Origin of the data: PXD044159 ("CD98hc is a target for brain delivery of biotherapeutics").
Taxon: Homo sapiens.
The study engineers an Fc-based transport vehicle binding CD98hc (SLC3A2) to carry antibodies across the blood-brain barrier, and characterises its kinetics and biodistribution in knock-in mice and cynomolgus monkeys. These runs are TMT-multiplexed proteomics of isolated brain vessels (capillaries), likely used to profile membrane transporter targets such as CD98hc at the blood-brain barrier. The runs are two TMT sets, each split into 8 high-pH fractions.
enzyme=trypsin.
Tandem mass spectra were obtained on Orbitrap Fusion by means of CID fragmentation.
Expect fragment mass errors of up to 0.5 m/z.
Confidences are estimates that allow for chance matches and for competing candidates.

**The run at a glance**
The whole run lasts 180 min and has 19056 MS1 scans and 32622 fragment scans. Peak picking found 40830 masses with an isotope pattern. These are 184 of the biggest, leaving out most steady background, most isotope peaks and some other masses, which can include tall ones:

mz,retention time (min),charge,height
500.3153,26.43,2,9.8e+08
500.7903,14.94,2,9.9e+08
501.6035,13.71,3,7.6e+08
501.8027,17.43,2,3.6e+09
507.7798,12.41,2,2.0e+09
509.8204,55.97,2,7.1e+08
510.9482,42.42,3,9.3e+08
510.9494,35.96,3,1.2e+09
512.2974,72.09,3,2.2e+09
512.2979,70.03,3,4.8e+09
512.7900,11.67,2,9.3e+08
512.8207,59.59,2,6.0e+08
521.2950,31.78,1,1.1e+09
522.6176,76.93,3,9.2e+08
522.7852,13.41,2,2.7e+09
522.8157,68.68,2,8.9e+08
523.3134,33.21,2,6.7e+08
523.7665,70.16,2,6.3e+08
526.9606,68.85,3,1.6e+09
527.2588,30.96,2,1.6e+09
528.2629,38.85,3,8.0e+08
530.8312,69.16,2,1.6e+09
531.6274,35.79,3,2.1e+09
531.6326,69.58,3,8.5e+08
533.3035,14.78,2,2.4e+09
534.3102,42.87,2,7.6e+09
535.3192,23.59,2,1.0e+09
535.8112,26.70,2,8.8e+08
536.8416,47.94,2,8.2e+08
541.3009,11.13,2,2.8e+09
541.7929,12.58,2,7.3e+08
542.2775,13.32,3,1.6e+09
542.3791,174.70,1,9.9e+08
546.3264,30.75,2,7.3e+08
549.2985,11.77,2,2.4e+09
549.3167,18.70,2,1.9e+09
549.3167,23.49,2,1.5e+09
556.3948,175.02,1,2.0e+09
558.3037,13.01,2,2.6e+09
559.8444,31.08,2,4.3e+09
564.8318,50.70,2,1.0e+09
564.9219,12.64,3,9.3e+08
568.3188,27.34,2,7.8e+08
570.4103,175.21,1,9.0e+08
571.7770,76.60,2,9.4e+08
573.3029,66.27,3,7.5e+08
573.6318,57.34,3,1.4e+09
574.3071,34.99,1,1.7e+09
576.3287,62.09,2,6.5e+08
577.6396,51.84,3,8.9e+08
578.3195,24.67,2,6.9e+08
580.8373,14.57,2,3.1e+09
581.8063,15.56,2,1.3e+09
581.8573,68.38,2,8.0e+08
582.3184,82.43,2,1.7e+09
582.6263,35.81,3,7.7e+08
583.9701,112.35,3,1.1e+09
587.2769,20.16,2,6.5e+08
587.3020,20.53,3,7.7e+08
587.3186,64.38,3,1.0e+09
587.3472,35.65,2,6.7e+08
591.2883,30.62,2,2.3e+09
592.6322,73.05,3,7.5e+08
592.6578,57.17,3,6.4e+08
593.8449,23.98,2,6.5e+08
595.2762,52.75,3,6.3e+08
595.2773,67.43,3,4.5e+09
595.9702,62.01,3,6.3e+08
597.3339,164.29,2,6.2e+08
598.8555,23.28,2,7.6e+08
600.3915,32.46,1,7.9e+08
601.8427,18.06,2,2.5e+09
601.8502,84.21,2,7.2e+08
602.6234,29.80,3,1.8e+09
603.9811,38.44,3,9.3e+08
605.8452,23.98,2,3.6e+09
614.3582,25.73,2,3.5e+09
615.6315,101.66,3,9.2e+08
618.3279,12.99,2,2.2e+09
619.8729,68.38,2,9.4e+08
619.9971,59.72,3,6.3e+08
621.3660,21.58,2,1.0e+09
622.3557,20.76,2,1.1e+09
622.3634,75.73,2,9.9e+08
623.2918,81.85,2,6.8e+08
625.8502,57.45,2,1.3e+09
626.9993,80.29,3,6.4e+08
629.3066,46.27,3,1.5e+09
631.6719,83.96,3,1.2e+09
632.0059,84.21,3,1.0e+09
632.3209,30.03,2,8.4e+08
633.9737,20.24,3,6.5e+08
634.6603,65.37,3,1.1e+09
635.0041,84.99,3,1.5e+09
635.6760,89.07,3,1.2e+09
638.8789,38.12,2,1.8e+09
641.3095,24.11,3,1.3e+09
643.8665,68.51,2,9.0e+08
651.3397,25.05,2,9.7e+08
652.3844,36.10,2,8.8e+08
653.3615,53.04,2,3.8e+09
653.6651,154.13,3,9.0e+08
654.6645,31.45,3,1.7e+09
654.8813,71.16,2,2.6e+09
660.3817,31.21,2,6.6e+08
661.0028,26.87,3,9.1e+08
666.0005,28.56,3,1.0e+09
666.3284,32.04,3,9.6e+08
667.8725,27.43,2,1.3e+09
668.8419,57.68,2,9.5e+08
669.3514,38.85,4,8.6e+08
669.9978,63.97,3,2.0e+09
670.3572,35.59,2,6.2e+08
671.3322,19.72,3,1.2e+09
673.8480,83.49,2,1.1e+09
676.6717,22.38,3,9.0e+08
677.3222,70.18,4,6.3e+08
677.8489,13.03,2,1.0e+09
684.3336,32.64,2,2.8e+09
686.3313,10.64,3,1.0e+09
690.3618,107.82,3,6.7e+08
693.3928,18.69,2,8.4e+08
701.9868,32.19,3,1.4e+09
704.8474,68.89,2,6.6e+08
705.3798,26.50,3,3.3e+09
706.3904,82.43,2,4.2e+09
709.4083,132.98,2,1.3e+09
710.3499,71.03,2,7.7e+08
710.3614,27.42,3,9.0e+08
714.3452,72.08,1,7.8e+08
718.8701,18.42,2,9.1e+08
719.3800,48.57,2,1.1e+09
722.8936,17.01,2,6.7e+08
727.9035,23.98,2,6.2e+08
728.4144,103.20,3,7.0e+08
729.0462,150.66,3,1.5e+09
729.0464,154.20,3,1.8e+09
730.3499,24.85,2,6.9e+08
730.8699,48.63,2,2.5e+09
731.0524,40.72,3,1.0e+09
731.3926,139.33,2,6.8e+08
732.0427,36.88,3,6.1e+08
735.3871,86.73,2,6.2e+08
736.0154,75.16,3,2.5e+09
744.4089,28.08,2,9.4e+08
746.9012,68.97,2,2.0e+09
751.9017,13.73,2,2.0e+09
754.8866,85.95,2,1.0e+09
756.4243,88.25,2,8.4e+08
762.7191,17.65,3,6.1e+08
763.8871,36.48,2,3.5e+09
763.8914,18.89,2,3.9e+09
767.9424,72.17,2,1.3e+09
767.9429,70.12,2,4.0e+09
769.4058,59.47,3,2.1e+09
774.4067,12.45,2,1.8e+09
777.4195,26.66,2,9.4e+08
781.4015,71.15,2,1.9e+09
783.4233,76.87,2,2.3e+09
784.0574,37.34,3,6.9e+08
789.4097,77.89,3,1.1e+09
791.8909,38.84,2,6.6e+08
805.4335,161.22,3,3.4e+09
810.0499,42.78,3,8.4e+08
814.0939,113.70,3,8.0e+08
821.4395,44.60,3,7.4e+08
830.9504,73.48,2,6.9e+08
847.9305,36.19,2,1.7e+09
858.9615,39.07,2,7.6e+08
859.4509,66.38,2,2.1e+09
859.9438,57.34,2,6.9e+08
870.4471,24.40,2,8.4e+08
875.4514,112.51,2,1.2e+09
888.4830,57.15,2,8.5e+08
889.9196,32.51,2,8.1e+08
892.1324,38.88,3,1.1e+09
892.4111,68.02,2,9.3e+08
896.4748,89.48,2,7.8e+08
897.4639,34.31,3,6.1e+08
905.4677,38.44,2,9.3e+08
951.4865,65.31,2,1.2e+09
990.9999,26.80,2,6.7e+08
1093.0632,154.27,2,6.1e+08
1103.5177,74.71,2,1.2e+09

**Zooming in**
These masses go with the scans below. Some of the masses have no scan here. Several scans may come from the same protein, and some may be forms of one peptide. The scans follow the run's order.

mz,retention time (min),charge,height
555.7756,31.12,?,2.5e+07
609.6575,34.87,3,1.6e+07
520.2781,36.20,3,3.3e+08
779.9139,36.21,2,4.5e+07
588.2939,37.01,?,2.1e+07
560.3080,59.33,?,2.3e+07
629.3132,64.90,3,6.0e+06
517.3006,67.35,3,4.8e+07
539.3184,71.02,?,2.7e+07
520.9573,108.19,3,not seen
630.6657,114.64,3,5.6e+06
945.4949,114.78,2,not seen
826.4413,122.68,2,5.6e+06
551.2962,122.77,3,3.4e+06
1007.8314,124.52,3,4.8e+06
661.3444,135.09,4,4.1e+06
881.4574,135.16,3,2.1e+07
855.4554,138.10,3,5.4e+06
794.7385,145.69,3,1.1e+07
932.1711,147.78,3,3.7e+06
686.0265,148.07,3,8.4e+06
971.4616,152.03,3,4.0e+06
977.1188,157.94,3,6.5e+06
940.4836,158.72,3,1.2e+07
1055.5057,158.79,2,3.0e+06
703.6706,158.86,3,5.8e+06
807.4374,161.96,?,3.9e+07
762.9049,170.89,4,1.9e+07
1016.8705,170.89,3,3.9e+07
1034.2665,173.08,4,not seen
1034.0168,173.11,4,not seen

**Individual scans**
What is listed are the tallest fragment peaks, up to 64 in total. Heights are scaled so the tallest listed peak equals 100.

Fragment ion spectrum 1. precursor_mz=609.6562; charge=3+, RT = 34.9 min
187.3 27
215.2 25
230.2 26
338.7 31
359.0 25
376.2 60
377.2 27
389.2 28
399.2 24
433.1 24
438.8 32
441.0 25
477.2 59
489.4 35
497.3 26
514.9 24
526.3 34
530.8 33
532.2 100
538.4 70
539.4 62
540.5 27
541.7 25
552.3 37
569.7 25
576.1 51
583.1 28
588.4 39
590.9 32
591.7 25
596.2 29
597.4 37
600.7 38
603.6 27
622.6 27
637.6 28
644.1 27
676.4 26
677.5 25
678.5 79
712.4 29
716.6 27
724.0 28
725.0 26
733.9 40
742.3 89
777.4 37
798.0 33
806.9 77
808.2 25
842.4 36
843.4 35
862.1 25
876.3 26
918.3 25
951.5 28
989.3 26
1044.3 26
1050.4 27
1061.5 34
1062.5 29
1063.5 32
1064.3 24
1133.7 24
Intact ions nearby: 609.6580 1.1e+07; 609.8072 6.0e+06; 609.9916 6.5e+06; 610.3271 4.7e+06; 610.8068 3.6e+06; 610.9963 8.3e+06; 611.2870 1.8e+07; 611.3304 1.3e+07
Best match: TLEQHDNIVTHYK(tmt)
Reliability: 0.99
Alternative assignments: -
Assigned peaks:
742.3 → y10++
678.5 → y9++
806.9 → y11++
538.4 → y11+++
376.2 → y1
576.1 → y12+++ or b10++
552.3 → y7++
777.4 → y4
438.8 → y5++
338.7 → y3++
951.5 → b8
389.2 → y4++
1050.4 → b9
676.4 → y3
876.3 → y5
215.2 → b2

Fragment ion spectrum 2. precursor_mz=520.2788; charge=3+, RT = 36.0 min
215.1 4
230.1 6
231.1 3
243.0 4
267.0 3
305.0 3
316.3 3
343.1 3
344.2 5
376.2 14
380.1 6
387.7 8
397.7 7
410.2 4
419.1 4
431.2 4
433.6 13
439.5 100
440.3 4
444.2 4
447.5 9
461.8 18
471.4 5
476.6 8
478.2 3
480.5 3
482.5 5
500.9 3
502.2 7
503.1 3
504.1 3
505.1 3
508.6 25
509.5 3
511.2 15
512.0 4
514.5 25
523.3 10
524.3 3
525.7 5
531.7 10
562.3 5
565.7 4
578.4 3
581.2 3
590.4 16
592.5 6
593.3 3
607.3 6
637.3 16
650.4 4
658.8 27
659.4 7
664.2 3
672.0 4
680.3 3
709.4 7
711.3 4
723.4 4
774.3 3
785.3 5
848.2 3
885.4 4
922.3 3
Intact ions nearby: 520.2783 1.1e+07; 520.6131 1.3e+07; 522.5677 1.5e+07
Best match: LEHEYIHNFK(tmt)
Reliability: 0.99
Alternative assignments: -
Assigned peaks:
439.5 → y8+++
658.8 → y8++
514.5 → prec-H2O+++
461.8 → b7++
590.4 → y7++
637.3 → y3
376.2 → y1
523.3 → y2
380.1 → b3
785.3 → b6
243.0 → b2
215.1 → a2
723.4 → y9++
774.3 → y4
922.3 → b7
524.3 → y2 13C

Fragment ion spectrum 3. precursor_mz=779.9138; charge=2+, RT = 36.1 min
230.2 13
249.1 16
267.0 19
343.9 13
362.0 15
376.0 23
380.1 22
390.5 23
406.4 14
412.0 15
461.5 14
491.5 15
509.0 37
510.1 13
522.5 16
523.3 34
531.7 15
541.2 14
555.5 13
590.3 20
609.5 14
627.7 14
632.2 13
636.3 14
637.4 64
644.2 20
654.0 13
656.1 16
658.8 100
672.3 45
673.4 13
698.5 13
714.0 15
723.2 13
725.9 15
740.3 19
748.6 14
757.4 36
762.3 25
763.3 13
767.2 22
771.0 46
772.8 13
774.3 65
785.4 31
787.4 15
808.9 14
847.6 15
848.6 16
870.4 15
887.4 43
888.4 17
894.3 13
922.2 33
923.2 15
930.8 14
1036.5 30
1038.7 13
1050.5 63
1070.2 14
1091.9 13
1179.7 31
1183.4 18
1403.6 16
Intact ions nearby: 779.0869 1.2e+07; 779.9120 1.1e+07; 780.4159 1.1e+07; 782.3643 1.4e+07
The same neutral mass as scan 2, at another charge and at about the same time. Shared peaks include that scan's b6, b7, y1, y2, y3, y4, y7++ and y8++.
Best match: LEHEYIHNFK(tmt)
Reliability: 0.99
Alternative assignments: -
Assigned peaks:
658.8 → y8++
774.3 → y4
637.4 → y3
1050.5 → y6
771.0 → prec-H2O++
672.3 → b5
887.4 → y5
509.0 → b4
757.4 → y4-NH3 or a6
523.3 → y2
922.2 → b7
785.4 → b6
1179.7 → y7
1036.5 → b8
376.0 → y1
380.1 → b3
767.2 → b6-H2O
590.3 → y7++
1183.4 → b9
888.4 → y5 13C
362.0 → b3-H2O
923.2 → b7 13C
870.4 → y5-NH3
673.4 → b5 13C
510.1 → b4 13C

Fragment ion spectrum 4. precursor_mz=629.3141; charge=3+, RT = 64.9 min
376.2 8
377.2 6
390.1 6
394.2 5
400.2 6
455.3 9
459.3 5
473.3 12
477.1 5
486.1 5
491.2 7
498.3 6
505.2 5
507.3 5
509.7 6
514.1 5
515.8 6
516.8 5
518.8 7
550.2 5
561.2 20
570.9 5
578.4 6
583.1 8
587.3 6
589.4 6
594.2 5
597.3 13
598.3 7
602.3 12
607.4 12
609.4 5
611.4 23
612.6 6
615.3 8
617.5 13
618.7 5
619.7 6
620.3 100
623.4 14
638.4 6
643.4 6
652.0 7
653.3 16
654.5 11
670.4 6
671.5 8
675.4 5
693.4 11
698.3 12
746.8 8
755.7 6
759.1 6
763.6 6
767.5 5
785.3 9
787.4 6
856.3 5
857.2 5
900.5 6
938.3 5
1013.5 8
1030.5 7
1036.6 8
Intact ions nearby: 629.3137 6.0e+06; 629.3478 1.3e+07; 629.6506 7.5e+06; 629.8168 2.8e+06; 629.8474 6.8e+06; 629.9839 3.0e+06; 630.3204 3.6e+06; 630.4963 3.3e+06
Best match: (tmt)-AVGGIC(cam)QDYDSDK(tmt)
Reliability: 0.99
Alternative assignments: -
Assigned peaks:
561.2 → y3-NH3
623.4 → prec-H2O+++
597.3 → b9++
473.3 → y2-H2O
698.3 → b11++
693.4 → y4
376.2 → y1
1013.5 → b8-NH3
491.2 → y2
1030.5 → b8
578.4 → y3
787.4 → b6
400.2 → b2
514.1 → b4
609.4 → b5-H2O
856.3 → y5

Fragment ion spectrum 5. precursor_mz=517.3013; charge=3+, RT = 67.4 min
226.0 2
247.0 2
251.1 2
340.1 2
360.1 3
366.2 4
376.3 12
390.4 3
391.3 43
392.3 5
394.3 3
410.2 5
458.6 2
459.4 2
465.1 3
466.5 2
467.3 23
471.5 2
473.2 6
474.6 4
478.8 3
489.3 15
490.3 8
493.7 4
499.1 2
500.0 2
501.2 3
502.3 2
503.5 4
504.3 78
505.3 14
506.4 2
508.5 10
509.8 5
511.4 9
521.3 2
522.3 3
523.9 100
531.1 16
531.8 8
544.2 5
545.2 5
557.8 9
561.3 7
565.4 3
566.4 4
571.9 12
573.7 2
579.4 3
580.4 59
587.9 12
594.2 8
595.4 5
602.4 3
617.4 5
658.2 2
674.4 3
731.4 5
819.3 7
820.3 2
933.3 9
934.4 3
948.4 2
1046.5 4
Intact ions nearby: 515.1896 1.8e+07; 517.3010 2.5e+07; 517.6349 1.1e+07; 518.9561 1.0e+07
Best match: YSLEQRGVLQK(tmt)
Reliability: 0.80
Alternative assignments: other (0.20)
Assigned peaks:
523.9 → b9++
504.3 → y2
467.3 → b8++
505.3 → y2 13C
587.9 → b10++
376.3 → y1
933.3 → b8
511.4 → prec-H2O+++
594.2 → y8++
617.4 → y3
1046.5 → b9
934.4 → b8 13C
251.1 → b2

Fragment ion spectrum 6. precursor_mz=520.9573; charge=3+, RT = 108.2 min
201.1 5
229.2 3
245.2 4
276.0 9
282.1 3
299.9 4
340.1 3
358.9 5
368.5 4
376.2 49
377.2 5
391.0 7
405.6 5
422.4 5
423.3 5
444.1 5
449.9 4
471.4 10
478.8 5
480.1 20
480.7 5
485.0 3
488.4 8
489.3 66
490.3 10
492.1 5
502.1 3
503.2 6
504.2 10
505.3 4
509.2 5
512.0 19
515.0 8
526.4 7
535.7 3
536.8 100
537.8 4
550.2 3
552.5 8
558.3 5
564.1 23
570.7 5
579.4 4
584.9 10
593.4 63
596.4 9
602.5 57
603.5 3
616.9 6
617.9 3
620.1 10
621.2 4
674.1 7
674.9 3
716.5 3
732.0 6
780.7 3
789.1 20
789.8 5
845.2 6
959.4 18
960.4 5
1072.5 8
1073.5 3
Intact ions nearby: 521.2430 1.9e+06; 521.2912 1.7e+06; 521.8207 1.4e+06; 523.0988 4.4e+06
Best match: (tmt)-EENINQDLK(tmt)
Reliability: 0.99
Alternative assignments: -
Assigned peaks:
536.8 → b7++
489.3 → y2
593.4 → b8++
376.2 → y1
480.1 → y6++
959.4 → y6
471.4 → y2-H2O or y6-H2O++
490.3 → y2 13C
515.0 → prec-H2O+++
488.4 → b2
1072.5 → b7
377.2 → y1 13C
960.4 → y6 13C

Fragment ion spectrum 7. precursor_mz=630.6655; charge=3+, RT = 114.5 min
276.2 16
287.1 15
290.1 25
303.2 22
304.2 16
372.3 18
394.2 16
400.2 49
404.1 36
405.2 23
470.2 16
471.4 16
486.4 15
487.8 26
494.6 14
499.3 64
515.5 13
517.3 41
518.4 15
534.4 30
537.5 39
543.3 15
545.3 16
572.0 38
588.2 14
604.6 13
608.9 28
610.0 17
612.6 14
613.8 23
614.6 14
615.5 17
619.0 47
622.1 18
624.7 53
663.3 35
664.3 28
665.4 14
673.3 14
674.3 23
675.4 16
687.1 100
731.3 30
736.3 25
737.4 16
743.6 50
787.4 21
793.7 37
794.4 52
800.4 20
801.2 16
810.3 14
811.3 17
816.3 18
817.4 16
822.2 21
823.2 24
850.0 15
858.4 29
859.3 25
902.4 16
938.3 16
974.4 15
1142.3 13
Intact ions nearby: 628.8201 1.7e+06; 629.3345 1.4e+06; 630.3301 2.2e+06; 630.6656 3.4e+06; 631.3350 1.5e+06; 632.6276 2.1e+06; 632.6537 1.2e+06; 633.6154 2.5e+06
Best match: (tmt)-TLVMLDEQGEQLER
Reliability: 0.99
Alternative assignments: -
Assigned peaks:
624.7 → prec-H2O+++
794.4 → b12++
731.3 → y6
858.4 → b13++
608.9 → y10++ or b9++
674.3 → y5 or b4
303.2 → a1
787.4 → b5
545.3 → y4
902.4 → b6
543.3 → b3
494.6 → y8++
673.3 → b10++

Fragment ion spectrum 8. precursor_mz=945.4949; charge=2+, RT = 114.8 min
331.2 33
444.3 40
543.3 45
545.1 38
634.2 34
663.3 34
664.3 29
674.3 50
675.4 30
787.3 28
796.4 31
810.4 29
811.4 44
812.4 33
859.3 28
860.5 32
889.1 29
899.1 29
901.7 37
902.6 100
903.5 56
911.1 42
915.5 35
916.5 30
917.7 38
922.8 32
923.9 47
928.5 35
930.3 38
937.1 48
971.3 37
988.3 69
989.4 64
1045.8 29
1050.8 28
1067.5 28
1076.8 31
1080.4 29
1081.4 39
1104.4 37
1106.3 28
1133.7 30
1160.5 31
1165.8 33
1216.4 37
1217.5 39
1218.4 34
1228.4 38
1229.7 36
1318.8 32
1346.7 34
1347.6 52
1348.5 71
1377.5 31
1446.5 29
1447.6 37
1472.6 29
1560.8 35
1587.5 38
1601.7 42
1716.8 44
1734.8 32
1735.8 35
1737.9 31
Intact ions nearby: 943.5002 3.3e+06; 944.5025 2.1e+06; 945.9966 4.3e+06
The same neutral mass as scan 7, in a different charge state and at about the same time. Recurring here: that scan's b3, b5, b6 and y4.
Best match: (tmt)-TLVMLDEQGEQLER
Reliability: 0.99
Alternative assignments: -
Assigned peaks:
902.6 → b6
988.3 → y8
903.5 → b6 13C
1347.6 → y11
674.3 → y5 or b4
543.3 → b3
444.3 → b2
545.1 → y4
1216.4 → y10
331.2 → b1
1446.5 → y12
787.3 → b5
859.3 → y7

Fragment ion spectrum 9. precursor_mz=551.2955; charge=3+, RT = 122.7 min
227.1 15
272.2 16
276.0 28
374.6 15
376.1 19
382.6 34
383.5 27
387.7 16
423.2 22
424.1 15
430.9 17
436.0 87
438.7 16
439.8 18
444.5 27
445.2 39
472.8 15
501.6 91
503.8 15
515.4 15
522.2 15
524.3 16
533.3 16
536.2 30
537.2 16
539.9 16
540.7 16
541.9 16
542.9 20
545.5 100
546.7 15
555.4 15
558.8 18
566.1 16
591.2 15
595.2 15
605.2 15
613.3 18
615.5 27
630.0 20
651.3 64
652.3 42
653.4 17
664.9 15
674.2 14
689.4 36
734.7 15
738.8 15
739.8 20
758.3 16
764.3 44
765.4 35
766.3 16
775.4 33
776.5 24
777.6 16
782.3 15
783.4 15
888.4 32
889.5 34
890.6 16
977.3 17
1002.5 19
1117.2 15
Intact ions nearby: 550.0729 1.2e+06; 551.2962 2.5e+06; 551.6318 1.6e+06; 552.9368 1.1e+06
Best match: (tmt)-LSDETLIDIM(ox)TR
Reliability: 0.99
Alternative assignments: -
Assigned peaks:
545.5 → prec-H2O+++
501.6 → b7++
436.0 → b6-H2O++
651.3 → y5
764.3 → y6
445.2 → b6++
382.6 → y6++
775.4 → b5
888.4 → b6
536.2 → y4
276.0 → y2
615.5 → b9++
423.2 → y3
558.8 → b8++
674.2 → b4

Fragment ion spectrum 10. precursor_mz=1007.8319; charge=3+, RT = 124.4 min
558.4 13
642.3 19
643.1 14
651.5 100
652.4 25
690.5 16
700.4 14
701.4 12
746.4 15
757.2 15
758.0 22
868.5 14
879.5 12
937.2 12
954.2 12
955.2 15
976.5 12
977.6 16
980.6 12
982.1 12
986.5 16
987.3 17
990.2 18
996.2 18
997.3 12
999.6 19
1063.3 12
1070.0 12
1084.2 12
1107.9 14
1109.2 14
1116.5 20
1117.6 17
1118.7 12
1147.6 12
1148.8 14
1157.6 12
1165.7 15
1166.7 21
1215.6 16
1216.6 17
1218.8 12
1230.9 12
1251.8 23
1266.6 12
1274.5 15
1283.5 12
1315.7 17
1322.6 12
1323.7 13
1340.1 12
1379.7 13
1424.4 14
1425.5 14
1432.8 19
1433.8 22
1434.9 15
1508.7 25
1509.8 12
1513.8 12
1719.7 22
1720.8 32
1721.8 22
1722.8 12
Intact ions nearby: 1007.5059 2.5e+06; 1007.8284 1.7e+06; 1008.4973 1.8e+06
Best match: (tmt)-LNEC(cam)LQ(deam)EVYEPDWPGRDEANK(tmt)
Reliability: 0.55
Alternative assignments: (tmt)-LNEC(cam)LQEVYEPDWPGRDEANK(tmt) as its M+1 isotope (0.15); (tmt)-LN(deam)EC(cam)LQEVYEPDWPGRDEANK(tmt) (0.10); other (0.20)
Assigned peaks (top candidate):
651.5 → y9++
1720.8 → b12
1508.7 → b10
1721.8 → b12 13C
1166.7 → b17++
1216.6 → b8
690.5 → y4
746.4 → b4
1109.2 → b16++
558.4 → y8++ or a3
1379.7 → b9
1323.7 → b20++
1218.8 → y18++
1266.6 → b19++
954.2 → b13++
1340.1 → y20++
1509.8 → b10 13C
1157.6 → b17-H2O++
1513.8 → y11

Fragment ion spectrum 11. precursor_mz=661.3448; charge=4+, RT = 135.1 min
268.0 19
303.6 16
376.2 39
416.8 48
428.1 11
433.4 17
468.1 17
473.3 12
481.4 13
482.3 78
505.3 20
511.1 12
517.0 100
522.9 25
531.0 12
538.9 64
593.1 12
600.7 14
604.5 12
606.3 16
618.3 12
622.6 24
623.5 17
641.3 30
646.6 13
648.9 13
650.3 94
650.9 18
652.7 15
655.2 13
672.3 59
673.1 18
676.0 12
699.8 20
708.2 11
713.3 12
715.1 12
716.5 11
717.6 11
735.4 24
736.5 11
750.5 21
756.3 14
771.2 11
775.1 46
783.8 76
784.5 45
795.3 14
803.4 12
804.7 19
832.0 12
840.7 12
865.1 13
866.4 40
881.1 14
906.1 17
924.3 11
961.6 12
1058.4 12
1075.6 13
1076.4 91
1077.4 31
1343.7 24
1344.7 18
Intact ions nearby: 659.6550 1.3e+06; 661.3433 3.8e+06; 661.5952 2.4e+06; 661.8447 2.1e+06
Best match: (tmt)-ESGTDFPIPAVPPGTDPETEK(tmt)
Reliability: 0.99
Alternative assignments: -
Assigned peaks:
650.3 → y10++
1076.4 → b8
482.3 → b7++
783.8 → y13++
538.9 → b8++
672.3 → b11++
416.8 → y5++
866.4 → b6
376.2 → y1
1077.4 → b8 13C
641.3 → y10-H2O++
735.4 → y4
1343.7 → b11
505.3 → y2
699.8 → y11++
1344.7 → b11 13C
906.1 → b16++
606.3 → y3
303.6 → y3++
840.7 → y14++
736.5 → y4 13C

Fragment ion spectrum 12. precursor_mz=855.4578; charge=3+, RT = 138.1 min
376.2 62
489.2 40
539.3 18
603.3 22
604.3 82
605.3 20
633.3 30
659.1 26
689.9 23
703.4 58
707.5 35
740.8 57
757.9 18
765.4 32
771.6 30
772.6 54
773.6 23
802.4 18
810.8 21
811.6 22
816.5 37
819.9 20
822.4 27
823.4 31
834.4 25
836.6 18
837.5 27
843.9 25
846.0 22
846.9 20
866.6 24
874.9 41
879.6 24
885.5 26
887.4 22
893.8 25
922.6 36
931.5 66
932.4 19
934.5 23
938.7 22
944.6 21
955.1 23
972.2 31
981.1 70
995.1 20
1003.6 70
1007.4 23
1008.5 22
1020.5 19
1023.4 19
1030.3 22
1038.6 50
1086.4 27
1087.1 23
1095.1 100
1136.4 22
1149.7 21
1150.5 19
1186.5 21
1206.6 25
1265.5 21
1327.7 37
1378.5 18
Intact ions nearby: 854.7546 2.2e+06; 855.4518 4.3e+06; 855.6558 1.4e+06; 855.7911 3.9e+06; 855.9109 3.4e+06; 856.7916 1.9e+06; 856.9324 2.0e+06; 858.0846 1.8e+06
Best match: NGGHETDAQILELNQQLVDLK(tmt)
Reliability: 0.99
Alternative assignments: -
Assigned peaks:
1095.1 → b20++
604.3 → y3
981.1 → b18++
931.5 → b17++
376.2 → y1
703.4 → y4
1038.6 → b19++
874.9 → b16++
489.2 → y2
816.5 → y5
922.6 → b17-H2O++
771.6 → y11++
633.3 → b12++
689.9 → b13++
1136.4 → b11
810.8 → b15++
944.6 → y6
1186.5 → y8
1265.5 → b12
605.3 → y3 13C
1023.4 → b10
1378.5 → b13

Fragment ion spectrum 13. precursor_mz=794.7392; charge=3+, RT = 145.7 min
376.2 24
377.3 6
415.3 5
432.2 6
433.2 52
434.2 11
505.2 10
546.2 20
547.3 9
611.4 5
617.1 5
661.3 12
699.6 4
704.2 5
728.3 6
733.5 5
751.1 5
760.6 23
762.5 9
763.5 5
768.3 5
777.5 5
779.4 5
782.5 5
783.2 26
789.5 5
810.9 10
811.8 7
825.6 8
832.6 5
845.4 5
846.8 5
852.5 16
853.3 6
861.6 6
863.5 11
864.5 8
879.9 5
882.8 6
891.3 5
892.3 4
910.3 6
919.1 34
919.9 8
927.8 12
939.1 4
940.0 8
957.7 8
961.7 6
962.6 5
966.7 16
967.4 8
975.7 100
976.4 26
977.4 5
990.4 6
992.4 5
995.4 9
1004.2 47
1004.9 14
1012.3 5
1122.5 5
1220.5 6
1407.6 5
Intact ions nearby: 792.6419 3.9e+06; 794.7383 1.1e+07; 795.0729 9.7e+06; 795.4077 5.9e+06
Best match: HTDVQFYTEVGEITTDLGK(tmt)
Reliability: 0.99
Alternative assignments: -
Assigned peaks:
975.7 → b17++
433.2 → y2
1004.2 → b18++
919.1 → b16++
976.4 → y7
376.2 → y1
760.6 → b13++
546.2 → y3
852.5 → b15-H2O++
966.7 → b17-H2O++ or b17-NH3++
661.3 → y4
434.2 → y2 13C
863.5 → y6
810.9 → b14++
762.5 → y5
547.3 → y3 13C
995.4 → b18-NH3++ or b18-H2O++
864.5 → y6 13C
861.6 → b15++
1220.5 → b10
728.3 → b6
377.3 → y1 13C
432.2 → y6++
977.4 → y7 13C
845.4 → y6-H2O
763.5 → y5 13C
891.3 → b7
415.3 → y2-H2O
992.4 → b8

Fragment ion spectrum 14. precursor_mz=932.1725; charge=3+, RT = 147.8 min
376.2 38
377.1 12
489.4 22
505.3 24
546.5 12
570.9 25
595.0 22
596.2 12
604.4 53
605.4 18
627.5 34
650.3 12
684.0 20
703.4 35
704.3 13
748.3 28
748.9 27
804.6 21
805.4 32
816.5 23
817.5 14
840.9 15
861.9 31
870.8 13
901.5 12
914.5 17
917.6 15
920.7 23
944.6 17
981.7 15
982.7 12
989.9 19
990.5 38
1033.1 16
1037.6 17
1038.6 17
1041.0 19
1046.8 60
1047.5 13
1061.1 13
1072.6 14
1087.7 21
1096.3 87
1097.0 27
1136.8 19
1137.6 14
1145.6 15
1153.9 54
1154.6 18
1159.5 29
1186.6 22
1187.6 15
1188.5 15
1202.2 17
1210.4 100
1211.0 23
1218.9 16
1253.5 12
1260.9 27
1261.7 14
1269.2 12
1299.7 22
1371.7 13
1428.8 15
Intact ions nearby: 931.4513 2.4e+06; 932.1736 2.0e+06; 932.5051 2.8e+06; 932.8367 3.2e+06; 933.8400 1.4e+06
Compared with scan 12, the neutral mass is about 230.14 Da heavier. Recurring here: scan 12's y1, y2, y3, y4, y5, y6 and y8. Shifted by that mass, divided by the ion's charge: scan 12's b10 to 1253.5, b12++ to 748.3, b13++ to 805.4, b16++ to 989.9, b17++ to 1046.8.
Best match: (tmt)-N(deam)GGHETDAQILELNQQLVDLK(tmt)
Reliability: 0.85
Alternative assignments: (tmt)-NGGHETDAQ(deam)ILELNQQLVDLK(tmt) (0.05)
Assigned peaks (top candidate):
1210.4 → b20++
1096.3 → b18++
1046.8 → b17++
1153.9 → b19++
604.4 → y3
376.2 → y1
703.4 → y4
627.5 → b10++
805.4 → b13++
861.9 → b14++
748.3 → b12++
570.9 → b9++
816.5 → y5
1299.7 → y9
1186.6 → y8
489.4 → y2
684.0 → b11++
989.9 → b16++
605.4 → y3 13C
1037.6 → b17-H2O++
944.6 → y6
1187.6 → y8 13C
1428.8 → y10
1072.6 → y7
817.5 → y5 13C
704.3 → y4 13C
1253.5 → b10
650.3 → y9++
377.1 → y1 13C

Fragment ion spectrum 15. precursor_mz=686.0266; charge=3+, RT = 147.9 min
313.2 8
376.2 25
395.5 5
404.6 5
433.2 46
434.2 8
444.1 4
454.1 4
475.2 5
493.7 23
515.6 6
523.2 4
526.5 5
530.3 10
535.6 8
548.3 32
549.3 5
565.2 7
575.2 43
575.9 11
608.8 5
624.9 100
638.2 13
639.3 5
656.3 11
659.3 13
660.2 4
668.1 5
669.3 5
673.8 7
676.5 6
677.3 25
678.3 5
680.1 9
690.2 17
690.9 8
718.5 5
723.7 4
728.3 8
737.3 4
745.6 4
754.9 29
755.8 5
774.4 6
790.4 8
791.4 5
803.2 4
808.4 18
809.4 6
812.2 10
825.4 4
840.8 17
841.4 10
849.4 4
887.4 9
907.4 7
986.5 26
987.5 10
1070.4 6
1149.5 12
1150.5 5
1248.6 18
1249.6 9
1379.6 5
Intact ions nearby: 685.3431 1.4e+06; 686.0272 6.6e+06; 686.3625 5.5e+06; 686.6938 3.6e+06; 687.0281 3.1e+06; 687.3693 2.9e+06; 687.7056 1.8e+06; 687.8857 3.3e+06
Best match: (tmt)-EGDVGSLVYVMEDGK(tmt)
Reliability: 0.99
Alternative assignments: -
Assigned peaks:
624.9 → b10++
433.2 → y2
575.2 → b9++
548.3 → y3
986.5 → b8
376.2 → y1
677.3 → y4
493.7 → b8++
1248.6 → b10
808.4 → y5
690.2 → b11++
659.3 → y4-H2O or a5
1149.5 → b9
530.3 → y3-H2O
987.5 → b8 13C
841.4 → b14++
1249.6 → b10 13C
887.4 → b7
680.1 → prec-H2O+++
790.4 → y5-H2O
434.2 → y2 13C
907.4 → y6
1070.4 → y7
809.4 → y5 13C
774.4 → b6
404.6 → y5++
549.3 → y3 13C
1150.5 → b9 13C
678.3 → y4 13C
1379.6 → b11
849.4 → y14++
444.1 → b7++

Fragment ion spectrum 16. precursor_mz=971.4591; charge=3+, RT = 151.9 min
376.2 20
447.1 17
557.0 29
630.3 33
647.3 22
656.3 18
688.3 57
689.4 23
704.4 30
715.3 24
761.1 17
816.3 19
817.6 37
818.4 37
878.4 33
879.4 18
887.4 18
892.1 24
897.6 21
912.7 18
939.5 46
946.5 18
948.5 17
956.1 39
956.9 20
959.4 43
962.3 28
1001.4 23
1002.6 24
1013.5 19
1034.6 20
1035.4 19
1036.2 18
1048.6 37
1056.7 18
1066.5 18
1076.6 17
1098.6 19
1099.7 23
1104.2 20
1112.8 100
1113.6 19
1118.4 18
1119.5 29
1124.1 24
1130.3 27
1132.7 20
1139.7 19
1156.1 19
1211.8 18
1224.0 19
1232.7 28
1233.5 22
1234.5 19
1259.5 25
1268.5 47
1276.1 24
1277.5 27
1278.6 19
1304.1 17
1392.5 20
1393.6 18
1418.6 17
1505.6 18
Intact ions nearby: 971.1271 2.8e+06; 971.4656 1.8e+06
Best match: (tmt)-EIEN(deam)YPHFFLDFENAQPTEGER
Reliability: 0.25
Alternative assignments: (tmt)-EIENYPHFFLDFENAQPTEGER as its M+1 isotope (0.20); other (0.55)
Assigned peaks (top candidate):
1112.8 → b16++
688.3 → y6
959.4 → b6-NH3
956.1 → b13++
1048.6 → b15++
818.4 → b11++
704.4 → b9++
1277.5 → y11 or y21++
1130.3 → y10
892.1 → b12++
689.4 → y6 13C
1001.4 → y9
1104.2 → b16-H2O++
1392.5 → y12
1013.5 → b14++
816.3 → y7
887.4 → y8
1393.6 → y12 13C
1505.6 → y13
761.1 → b10++

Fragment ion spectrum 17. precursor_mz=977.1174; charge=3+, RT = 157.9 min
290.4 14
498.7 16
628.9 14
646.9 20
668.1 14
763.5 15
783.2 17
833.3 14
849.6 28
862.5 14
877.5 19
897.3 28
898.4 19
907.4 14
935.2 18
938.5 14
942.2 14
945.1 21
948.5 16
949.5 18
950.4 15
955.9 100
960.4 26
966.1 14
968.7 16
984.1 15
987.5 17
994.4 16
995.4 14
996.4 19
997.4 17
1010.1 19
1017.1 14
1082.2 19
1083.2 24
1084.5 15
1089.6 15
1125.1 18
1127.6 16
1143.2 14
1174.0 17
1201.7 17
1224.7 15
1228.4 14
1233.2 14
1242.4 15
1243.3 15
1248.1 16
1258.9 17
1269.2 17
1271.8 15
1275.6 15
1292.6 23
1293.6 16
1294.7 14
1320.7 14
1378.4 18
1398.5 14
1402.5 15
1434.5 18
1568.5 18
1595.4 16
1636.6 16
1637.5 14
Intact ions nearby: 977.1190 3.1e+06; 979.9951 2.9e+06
Best match: (tmt)-DYIFEVMDC(cam)SM(ox)PLIGEHQVEDR as its M+1 isotope
Reliability: 0.90
Alternative assignments: -
Assigned peaks:
897.3 → b5
1292.6 → y11 or y21++
646.9 → y11++
996.4 → b6
1082.2 → y9
898.4 → b5 13C
783.2 → y6
1127.6 → b7
1636.6 → b11
1402.5 → b9
1242.4 → b8
1243.3 → b8 13C
1637.5 → b11 13C

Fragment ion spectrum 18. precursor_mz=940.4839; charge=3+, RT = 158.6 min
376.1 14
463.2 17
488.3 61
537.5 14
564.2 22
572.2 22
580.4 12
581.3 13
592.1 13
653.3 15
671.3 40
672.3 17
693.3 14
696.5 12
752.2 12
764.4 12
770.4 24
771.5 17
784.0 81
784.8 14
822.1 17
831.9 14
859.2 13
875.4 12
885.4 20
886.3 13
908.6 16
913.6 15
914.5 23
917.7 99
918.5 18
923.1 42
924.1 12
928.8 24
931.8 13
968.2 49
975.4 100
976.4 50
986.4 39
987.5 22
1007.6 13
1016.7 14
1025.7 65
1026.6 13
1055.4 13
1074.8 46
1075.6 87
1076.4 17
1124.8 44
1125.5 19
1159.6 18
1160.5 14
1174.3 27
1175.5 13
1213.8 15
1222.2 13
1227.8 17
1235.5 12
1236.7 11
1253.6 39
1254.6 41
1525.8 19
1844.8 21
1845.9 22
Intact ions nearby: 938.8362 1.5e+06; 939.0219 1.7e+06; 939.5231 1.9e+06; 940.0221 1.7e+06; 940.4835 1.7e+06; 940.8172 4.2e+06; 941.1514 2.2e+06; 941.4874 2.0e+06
Best match: ETELVVVDTPGIFDTEVPNAETSK(tmt)
Reliability: 0.99
Alternative assignments: -
Assigned peaks:
975.4 → y7
917.7 → y15++
784.0 → y12++
1025.7 → y17++
488.3 → y7++
976.4 → y7 13C
968.2 → y16++
1074.8 → y18++
1124.8 → y19++
923.1 → b17++
671.3 → b6
1253.6 → b12
986.4 → b9
1174.3 → y20++
770.4 → b7
572.2 → b5
1845.9 → b17 13C
564.2 → y3
987.5 → b9 13C
1844.8 → b17
885.4 → b8
672.3 → b6 13C
463.2 → y2
908.6 → y15-H2O++
653.3 → b6-H2O or y10++
693.3 → y4
376.1 → y1
1016.7 → y17-H2O++
831.9 → y13-NH3++ or y13-H2O++
886.3 → b8 13C
764.4 → y5
1235.5 → b12-H2O

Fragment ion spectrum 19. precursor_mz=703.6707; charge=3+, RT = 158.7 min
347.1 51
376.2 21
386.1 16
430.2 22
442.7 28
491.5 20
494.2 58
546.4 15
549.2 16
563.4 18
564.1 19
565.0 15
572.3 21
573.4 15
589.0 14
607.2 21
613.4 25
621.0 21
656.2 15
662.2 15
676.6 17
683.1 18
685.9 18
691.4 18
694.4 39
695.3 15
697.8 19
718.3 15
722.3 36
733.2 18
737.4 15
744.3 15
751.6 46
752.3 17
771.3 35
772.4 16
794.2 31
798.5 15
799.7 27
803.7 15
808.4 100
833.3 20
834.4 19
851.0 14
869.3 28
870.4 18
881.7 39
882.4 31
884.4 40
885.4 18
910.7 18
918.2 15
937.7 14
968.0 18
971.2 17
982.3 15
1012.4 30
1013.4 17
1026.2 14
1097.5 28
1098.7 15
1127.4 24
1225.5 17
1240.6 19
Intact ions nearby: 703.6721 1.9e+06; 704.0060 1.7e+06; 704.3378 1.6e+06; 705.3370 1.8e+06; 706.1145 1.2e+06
Best match: (tmt)-EAPEDIQDLM(ox)DIFGDR
Reliability: 0.99
Alternative assignments: -
Assigned peaks:
808.4 → b12++
494.2 → y4
347.1 → y3
751.6 → b11++
884.4 → b6
881.7 → b13++
694.4 → b10++
722.3 → y6
771.3 → b5
1012.4 → b7
1097.5 → y9
869.3 → y7
613.4 → y10++
1127.4 → b8
430.2 → b2
607.2 → y5
621.0 → b9++
697.8 → prec-H2O+++
1240.6 → b9
564.1 → b8++
910.7 → b14++
968.0 → b15++
870.4 → y7 13C
885.4 → b6 13C
1013.4 → b7 13C
1225.5 → y10
549.2 → y9++
772.4 → b5 13C
982.3 → y8
656.2 → b4
1098.7 → y9 13C

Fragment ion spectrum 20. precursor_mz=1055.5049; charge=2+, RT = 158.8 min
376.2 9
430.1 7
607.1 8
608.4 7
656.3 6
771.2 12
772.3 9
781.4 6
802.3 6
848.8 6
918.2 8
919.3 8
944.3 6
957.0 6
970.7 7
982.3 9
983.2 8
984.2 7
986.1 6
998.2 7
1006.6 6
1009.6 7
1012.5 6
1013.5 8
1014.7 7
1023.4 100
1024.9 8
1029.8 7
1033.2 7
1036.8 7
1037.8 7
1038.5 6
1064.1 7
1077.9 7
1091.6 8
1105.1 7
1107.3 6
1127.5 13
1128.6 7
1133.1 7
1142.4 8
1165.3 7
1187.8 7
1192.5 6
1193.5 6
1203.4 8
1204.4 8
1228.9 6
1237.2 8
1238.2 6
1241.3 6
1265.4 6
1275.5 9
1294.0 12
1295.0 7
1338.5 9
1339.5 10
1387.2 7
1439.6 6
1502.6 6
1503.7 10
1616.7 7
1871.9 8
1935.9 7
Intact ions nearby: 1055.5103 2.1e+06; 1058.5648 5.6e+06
Best match: (tmt)-EAPEDIQDLM(ox)DIFGDR as its M+1 isotope
Reliability: 0.75
Alternative assignments: other (0.25)
Assigned peaks:
1127.5 → b8
771.2 → b5
1338.5 → y11
982.3 → y8
607.1 → y5
430.1 → b2
1128.6 → b8 13C
1502.6 → b11
656.3 → b4
1012.5 → b7

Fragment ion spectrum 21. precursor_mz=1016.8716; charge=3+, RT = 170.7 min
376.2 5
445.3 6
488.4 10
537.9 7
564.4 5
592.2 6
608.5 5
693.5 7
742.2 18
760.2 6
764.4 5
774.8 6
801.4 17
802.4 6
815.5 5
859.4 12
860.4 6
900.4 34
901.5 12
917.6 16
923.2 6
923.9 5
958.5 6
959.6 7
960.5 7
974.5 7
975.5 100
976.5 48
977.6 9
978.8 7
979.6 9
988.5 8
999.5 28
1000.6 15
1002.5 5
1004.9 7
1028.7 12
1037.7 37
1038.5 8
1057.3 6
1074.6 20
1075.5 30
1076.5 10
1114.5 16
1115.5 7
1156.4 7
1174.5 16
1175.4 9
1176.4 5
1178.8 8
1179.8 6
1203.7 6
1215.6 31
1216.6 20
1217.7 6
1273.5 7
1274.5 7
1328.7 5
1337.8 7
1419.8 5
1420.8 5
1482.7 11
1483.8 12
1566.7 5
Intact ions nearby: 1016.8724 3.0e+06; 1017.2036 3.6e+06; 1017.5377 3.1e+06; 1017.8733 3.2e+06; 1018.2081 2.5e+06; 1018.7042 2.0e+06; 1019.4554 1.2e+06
Compared with scan 18, this peptide measures about 229.16 Da heavier. Recurring here: that scan's y1, y3, y5, y7, y7++, y15++ and y20++. Shifted by that mass: that scan's b5 to 801.4, b6 to 900.4, b7 to 999.5, b8 to 1114.5, b9 to 1215.6.
Best match: (tmt)-ETELVVVDTPGIFDTEVPNAETSK(tmt)
Reliability: 0.99
Alternative assignments: -
Assigned peaks:
975.5 → y7
976.5 → y7 13C
1037.7 → b17++
900.4 → b6
1215.6 → b9
1075.5 → y18++
999.5 → b7
1216.6 → b9 13C
1074.6 → y8
742.2 → b12++
801.4 → b5
917.6 → y15++
1114.5 → b8
1174.5 → y20++
1000.6 → b7 13C
901.5 → b6 13C
1483.8 → b12 13C
1028.7 → b17-H2O++
1482.7 → b12
488.4 → y7++
988.5 → b16++
1178.8 → b20++
537.9 → y8++
1203.7 → y9
802.4 → b5 13C
958.5 → y7-NH3
774.8 → y12-H2O++
445.3 → y2-H2O
1419.8 → y11
1566.7 → y12
376.2 → y1
815.5 → b13++
764.4 → y5
1420.8 → y11 13C
564.4 → y3

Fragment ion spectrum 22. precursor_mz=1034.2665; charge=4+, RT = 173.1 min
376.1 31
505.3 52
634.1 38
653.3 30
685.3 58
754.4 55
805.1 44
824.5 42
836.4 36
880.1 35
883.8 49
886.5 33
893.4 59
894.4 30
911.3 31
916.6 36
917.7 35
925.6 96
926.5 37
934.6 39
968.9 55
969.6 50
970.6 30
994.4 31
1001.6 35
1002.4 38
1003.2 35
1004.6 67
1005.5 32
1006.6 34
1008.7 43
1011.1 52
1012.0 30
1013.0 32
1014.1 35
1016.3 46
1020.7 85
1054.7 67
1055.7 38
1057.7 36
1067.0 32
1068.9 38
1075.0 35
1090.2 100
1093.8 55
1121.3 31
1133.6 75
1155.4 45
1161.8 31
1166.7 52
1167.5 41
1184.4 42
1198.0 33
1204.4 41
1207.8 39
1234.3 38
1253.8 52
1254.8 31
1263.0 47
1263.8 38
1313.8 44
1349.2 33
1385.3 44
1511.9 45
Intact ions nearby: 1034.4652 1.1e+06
Best match: (tmt)-ASAPEPPAEEEVATGTTSASDDLEALGTLSLGTTEEK(tmt) as its M+1 isotope
Reliability: 0.90
Alternative assignments: -
Assigned peaks:
1090.2 → y19++
1133.6 → y20++
1054.7 → y18++
893.4 → y6
685.3 → b5
1093.8 → y8
505.3 → y2
1263.0 → y23++
1313.8 → y24++
1385.3 → b26++
1184.4 → y21++
634.1 → y3
836.4 → y5
1006.6 → y7
1349.2 → y25++
376.1 → y1
894.4 → y6 13C

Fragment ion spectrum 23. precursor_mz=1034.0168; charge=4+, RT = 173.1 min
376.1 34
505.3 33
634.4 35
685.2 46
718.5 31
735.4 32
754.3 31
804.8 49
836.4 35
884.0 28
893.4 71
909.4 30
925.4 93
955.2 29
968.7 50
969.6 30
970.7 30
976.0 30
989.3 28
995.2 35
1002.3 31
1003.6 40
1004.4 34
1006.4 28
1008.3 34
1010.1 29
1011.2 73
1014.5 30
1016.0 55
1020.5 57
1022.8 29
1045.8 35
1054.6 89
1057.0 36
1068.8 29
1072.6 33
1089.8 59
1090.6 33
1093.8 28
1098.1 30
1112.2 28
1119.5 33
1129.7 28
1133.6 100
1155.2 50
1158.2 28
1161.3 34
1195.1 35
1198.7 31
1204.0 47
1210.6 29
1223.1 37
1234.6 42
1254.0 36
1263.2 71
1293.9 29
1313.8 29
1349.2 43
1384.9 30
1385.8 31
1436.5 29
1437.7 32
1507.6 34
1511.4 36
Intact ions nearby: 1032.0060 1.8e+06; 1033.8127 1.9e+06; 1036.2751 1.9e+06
Best match: (tmt)-ASAPEPPAEEEVATGTTSASDDLEALGTLSLGTTEEK(tmt)
Reliability: 0.90
Alternative assignments: -
Assigned peaks:
1133.6 → y20++
1054.6 → y18++
1011.2 → y17++
893.4 → y6
1263.2 → y23++
685.2 → b5
1349.2 → y25++
1234.6 → y22++
1057.0 → b20++
836.4 → y5
634.4 → y3
1507.6 → b13
376.1 → y1
505.3 → y2
1437.7 → b12 13C
735.4 → y4
1313.8 → y24++
1436.5 → b12
1006.4 → y7
884.0 → b16++
1093.8 → y8

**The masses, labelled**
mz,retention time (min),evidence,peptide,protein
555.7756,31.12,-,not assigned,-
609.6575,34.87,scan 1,TLEQHDNIVTHYK(tmt),USO1
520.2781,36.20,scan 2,LEHEYIHNFK(tmt),MAPRE3 (or a close relative)
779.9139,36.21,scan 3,LEHEYIHNFK(tmt),MAPRE3 (or a close relative)
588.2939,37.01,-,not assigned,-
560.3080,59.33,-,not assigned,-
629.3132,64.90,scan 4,(tmt)-AVGGIC(cam)QDYDSDK(tmt),CPNE6
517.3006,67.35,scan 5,YSLEQRGVLQK(tmt) (uncertain),"NCKIPSD, if the peptide is right"
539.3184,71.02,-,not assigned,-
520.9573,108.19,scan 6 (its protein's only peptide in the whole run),(tmt)-EENINQDLK(tmt),CCDC181 (rests on one peptide)
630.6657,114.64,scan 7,(tmt)-TLVMLDEQGEQLER,SNAP25
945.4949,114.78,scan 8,(tmt)-TLVMLDEQGEQLER,SNAP25
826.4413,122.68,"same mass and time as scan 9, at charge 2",(tmt)-LSDETLIDIM(ox)TR,HK1
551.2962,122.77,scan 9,(tmt)-LSDETLIDIM(ox)TR,HK1
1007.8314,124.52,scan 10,(tmt)-LNEC(cam)LQ(deam)EVYEPDWPGRDEANK(tmt) (modification uncertain),BIN1
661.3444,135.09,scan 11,(tmt)-ESGTDFPIPAVPPGTDPETEK(tmt),SEPTIN4
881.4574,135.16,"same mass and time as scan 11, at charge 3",(tmt)-ESGTDFPIPAVPPGTDPETEK(tmt),SEPTIN4
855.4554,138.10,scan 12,NGGHETDAQILELNQQLVDLK(tmt),MAPRE3
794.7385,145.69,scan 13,HTDVQFYTEVGEITTDLGK(tmt),SUPT16H
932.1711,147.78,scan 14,(tmt)-N(deam)GGHETDAQILELNQQLVDLK(tmt) (site uncertain),MAPRE3
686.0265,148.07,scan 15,(tmt)-EGDVGSLVYVMEDGK(tmt),PRKG1
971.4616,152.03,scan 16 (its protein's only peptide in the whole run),(tmt)-EIEN(deam)YPHFFLDFENAQPTEGER (only a guess),"CYRIA, if the peptide is right (rests on one peptide)"
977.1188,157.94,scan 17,(tmt)-DYIFEVMDC(cam)SM(ox)PLIGEHQVEDR as its M+1 isotope,SYN2
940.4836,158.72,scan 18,ETELVVVDTPGIFDTEVPNAETSK(tmt),GIMAP4
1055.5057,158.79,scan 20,(tmt)-EAPEDIQDLM(ox)DIFGDR as its M+1 isotope (uncertain),"GIMAP4, if the peptide is right"
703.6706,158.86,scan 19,(tmt)-EAPEDIQDLM(ox)DIFGDR,GIMAP4
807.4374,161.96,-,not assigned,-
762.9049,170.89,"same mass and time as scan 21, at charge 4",(tmt)-ETELVVVDTPGIFDTEVPNAETSK(tmt),GIMAP4
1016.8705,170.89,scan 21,(tmt)-ETELVVVDTPGIFDTEVPNAETSK(tmt),GIMAP4
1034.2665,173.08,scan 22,(tmt)-ASAPEPPAEEEVATGTTSASDDLEALGTLSLGTTEEK(tmt) as its M+1 isotope,NCKIPSD
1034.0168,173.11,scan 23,(tmt)-ASAPEPPAEEEVATGTTSASDDLEALGTLSLGTTEEK(tmt),NCKIPSD

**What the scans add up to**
- Scans 2, 3, 12 and 14: 2 peptides of Microtubule-associated protein RP/EB family member 3 (MAPRE3, Q9UPY8). These scans cover residues 67-76 and 193-213 of its 281 residues. 1 of the peptides could also come from a close relative.
- Scans 18, 19 and 21: 2 peptides of GTPase IMAP family member 4 (GIMAP4, Q9NUV9). These scans cover residues 78-101 and 170-185 of its 329 residues. Scan 20 may belong here too.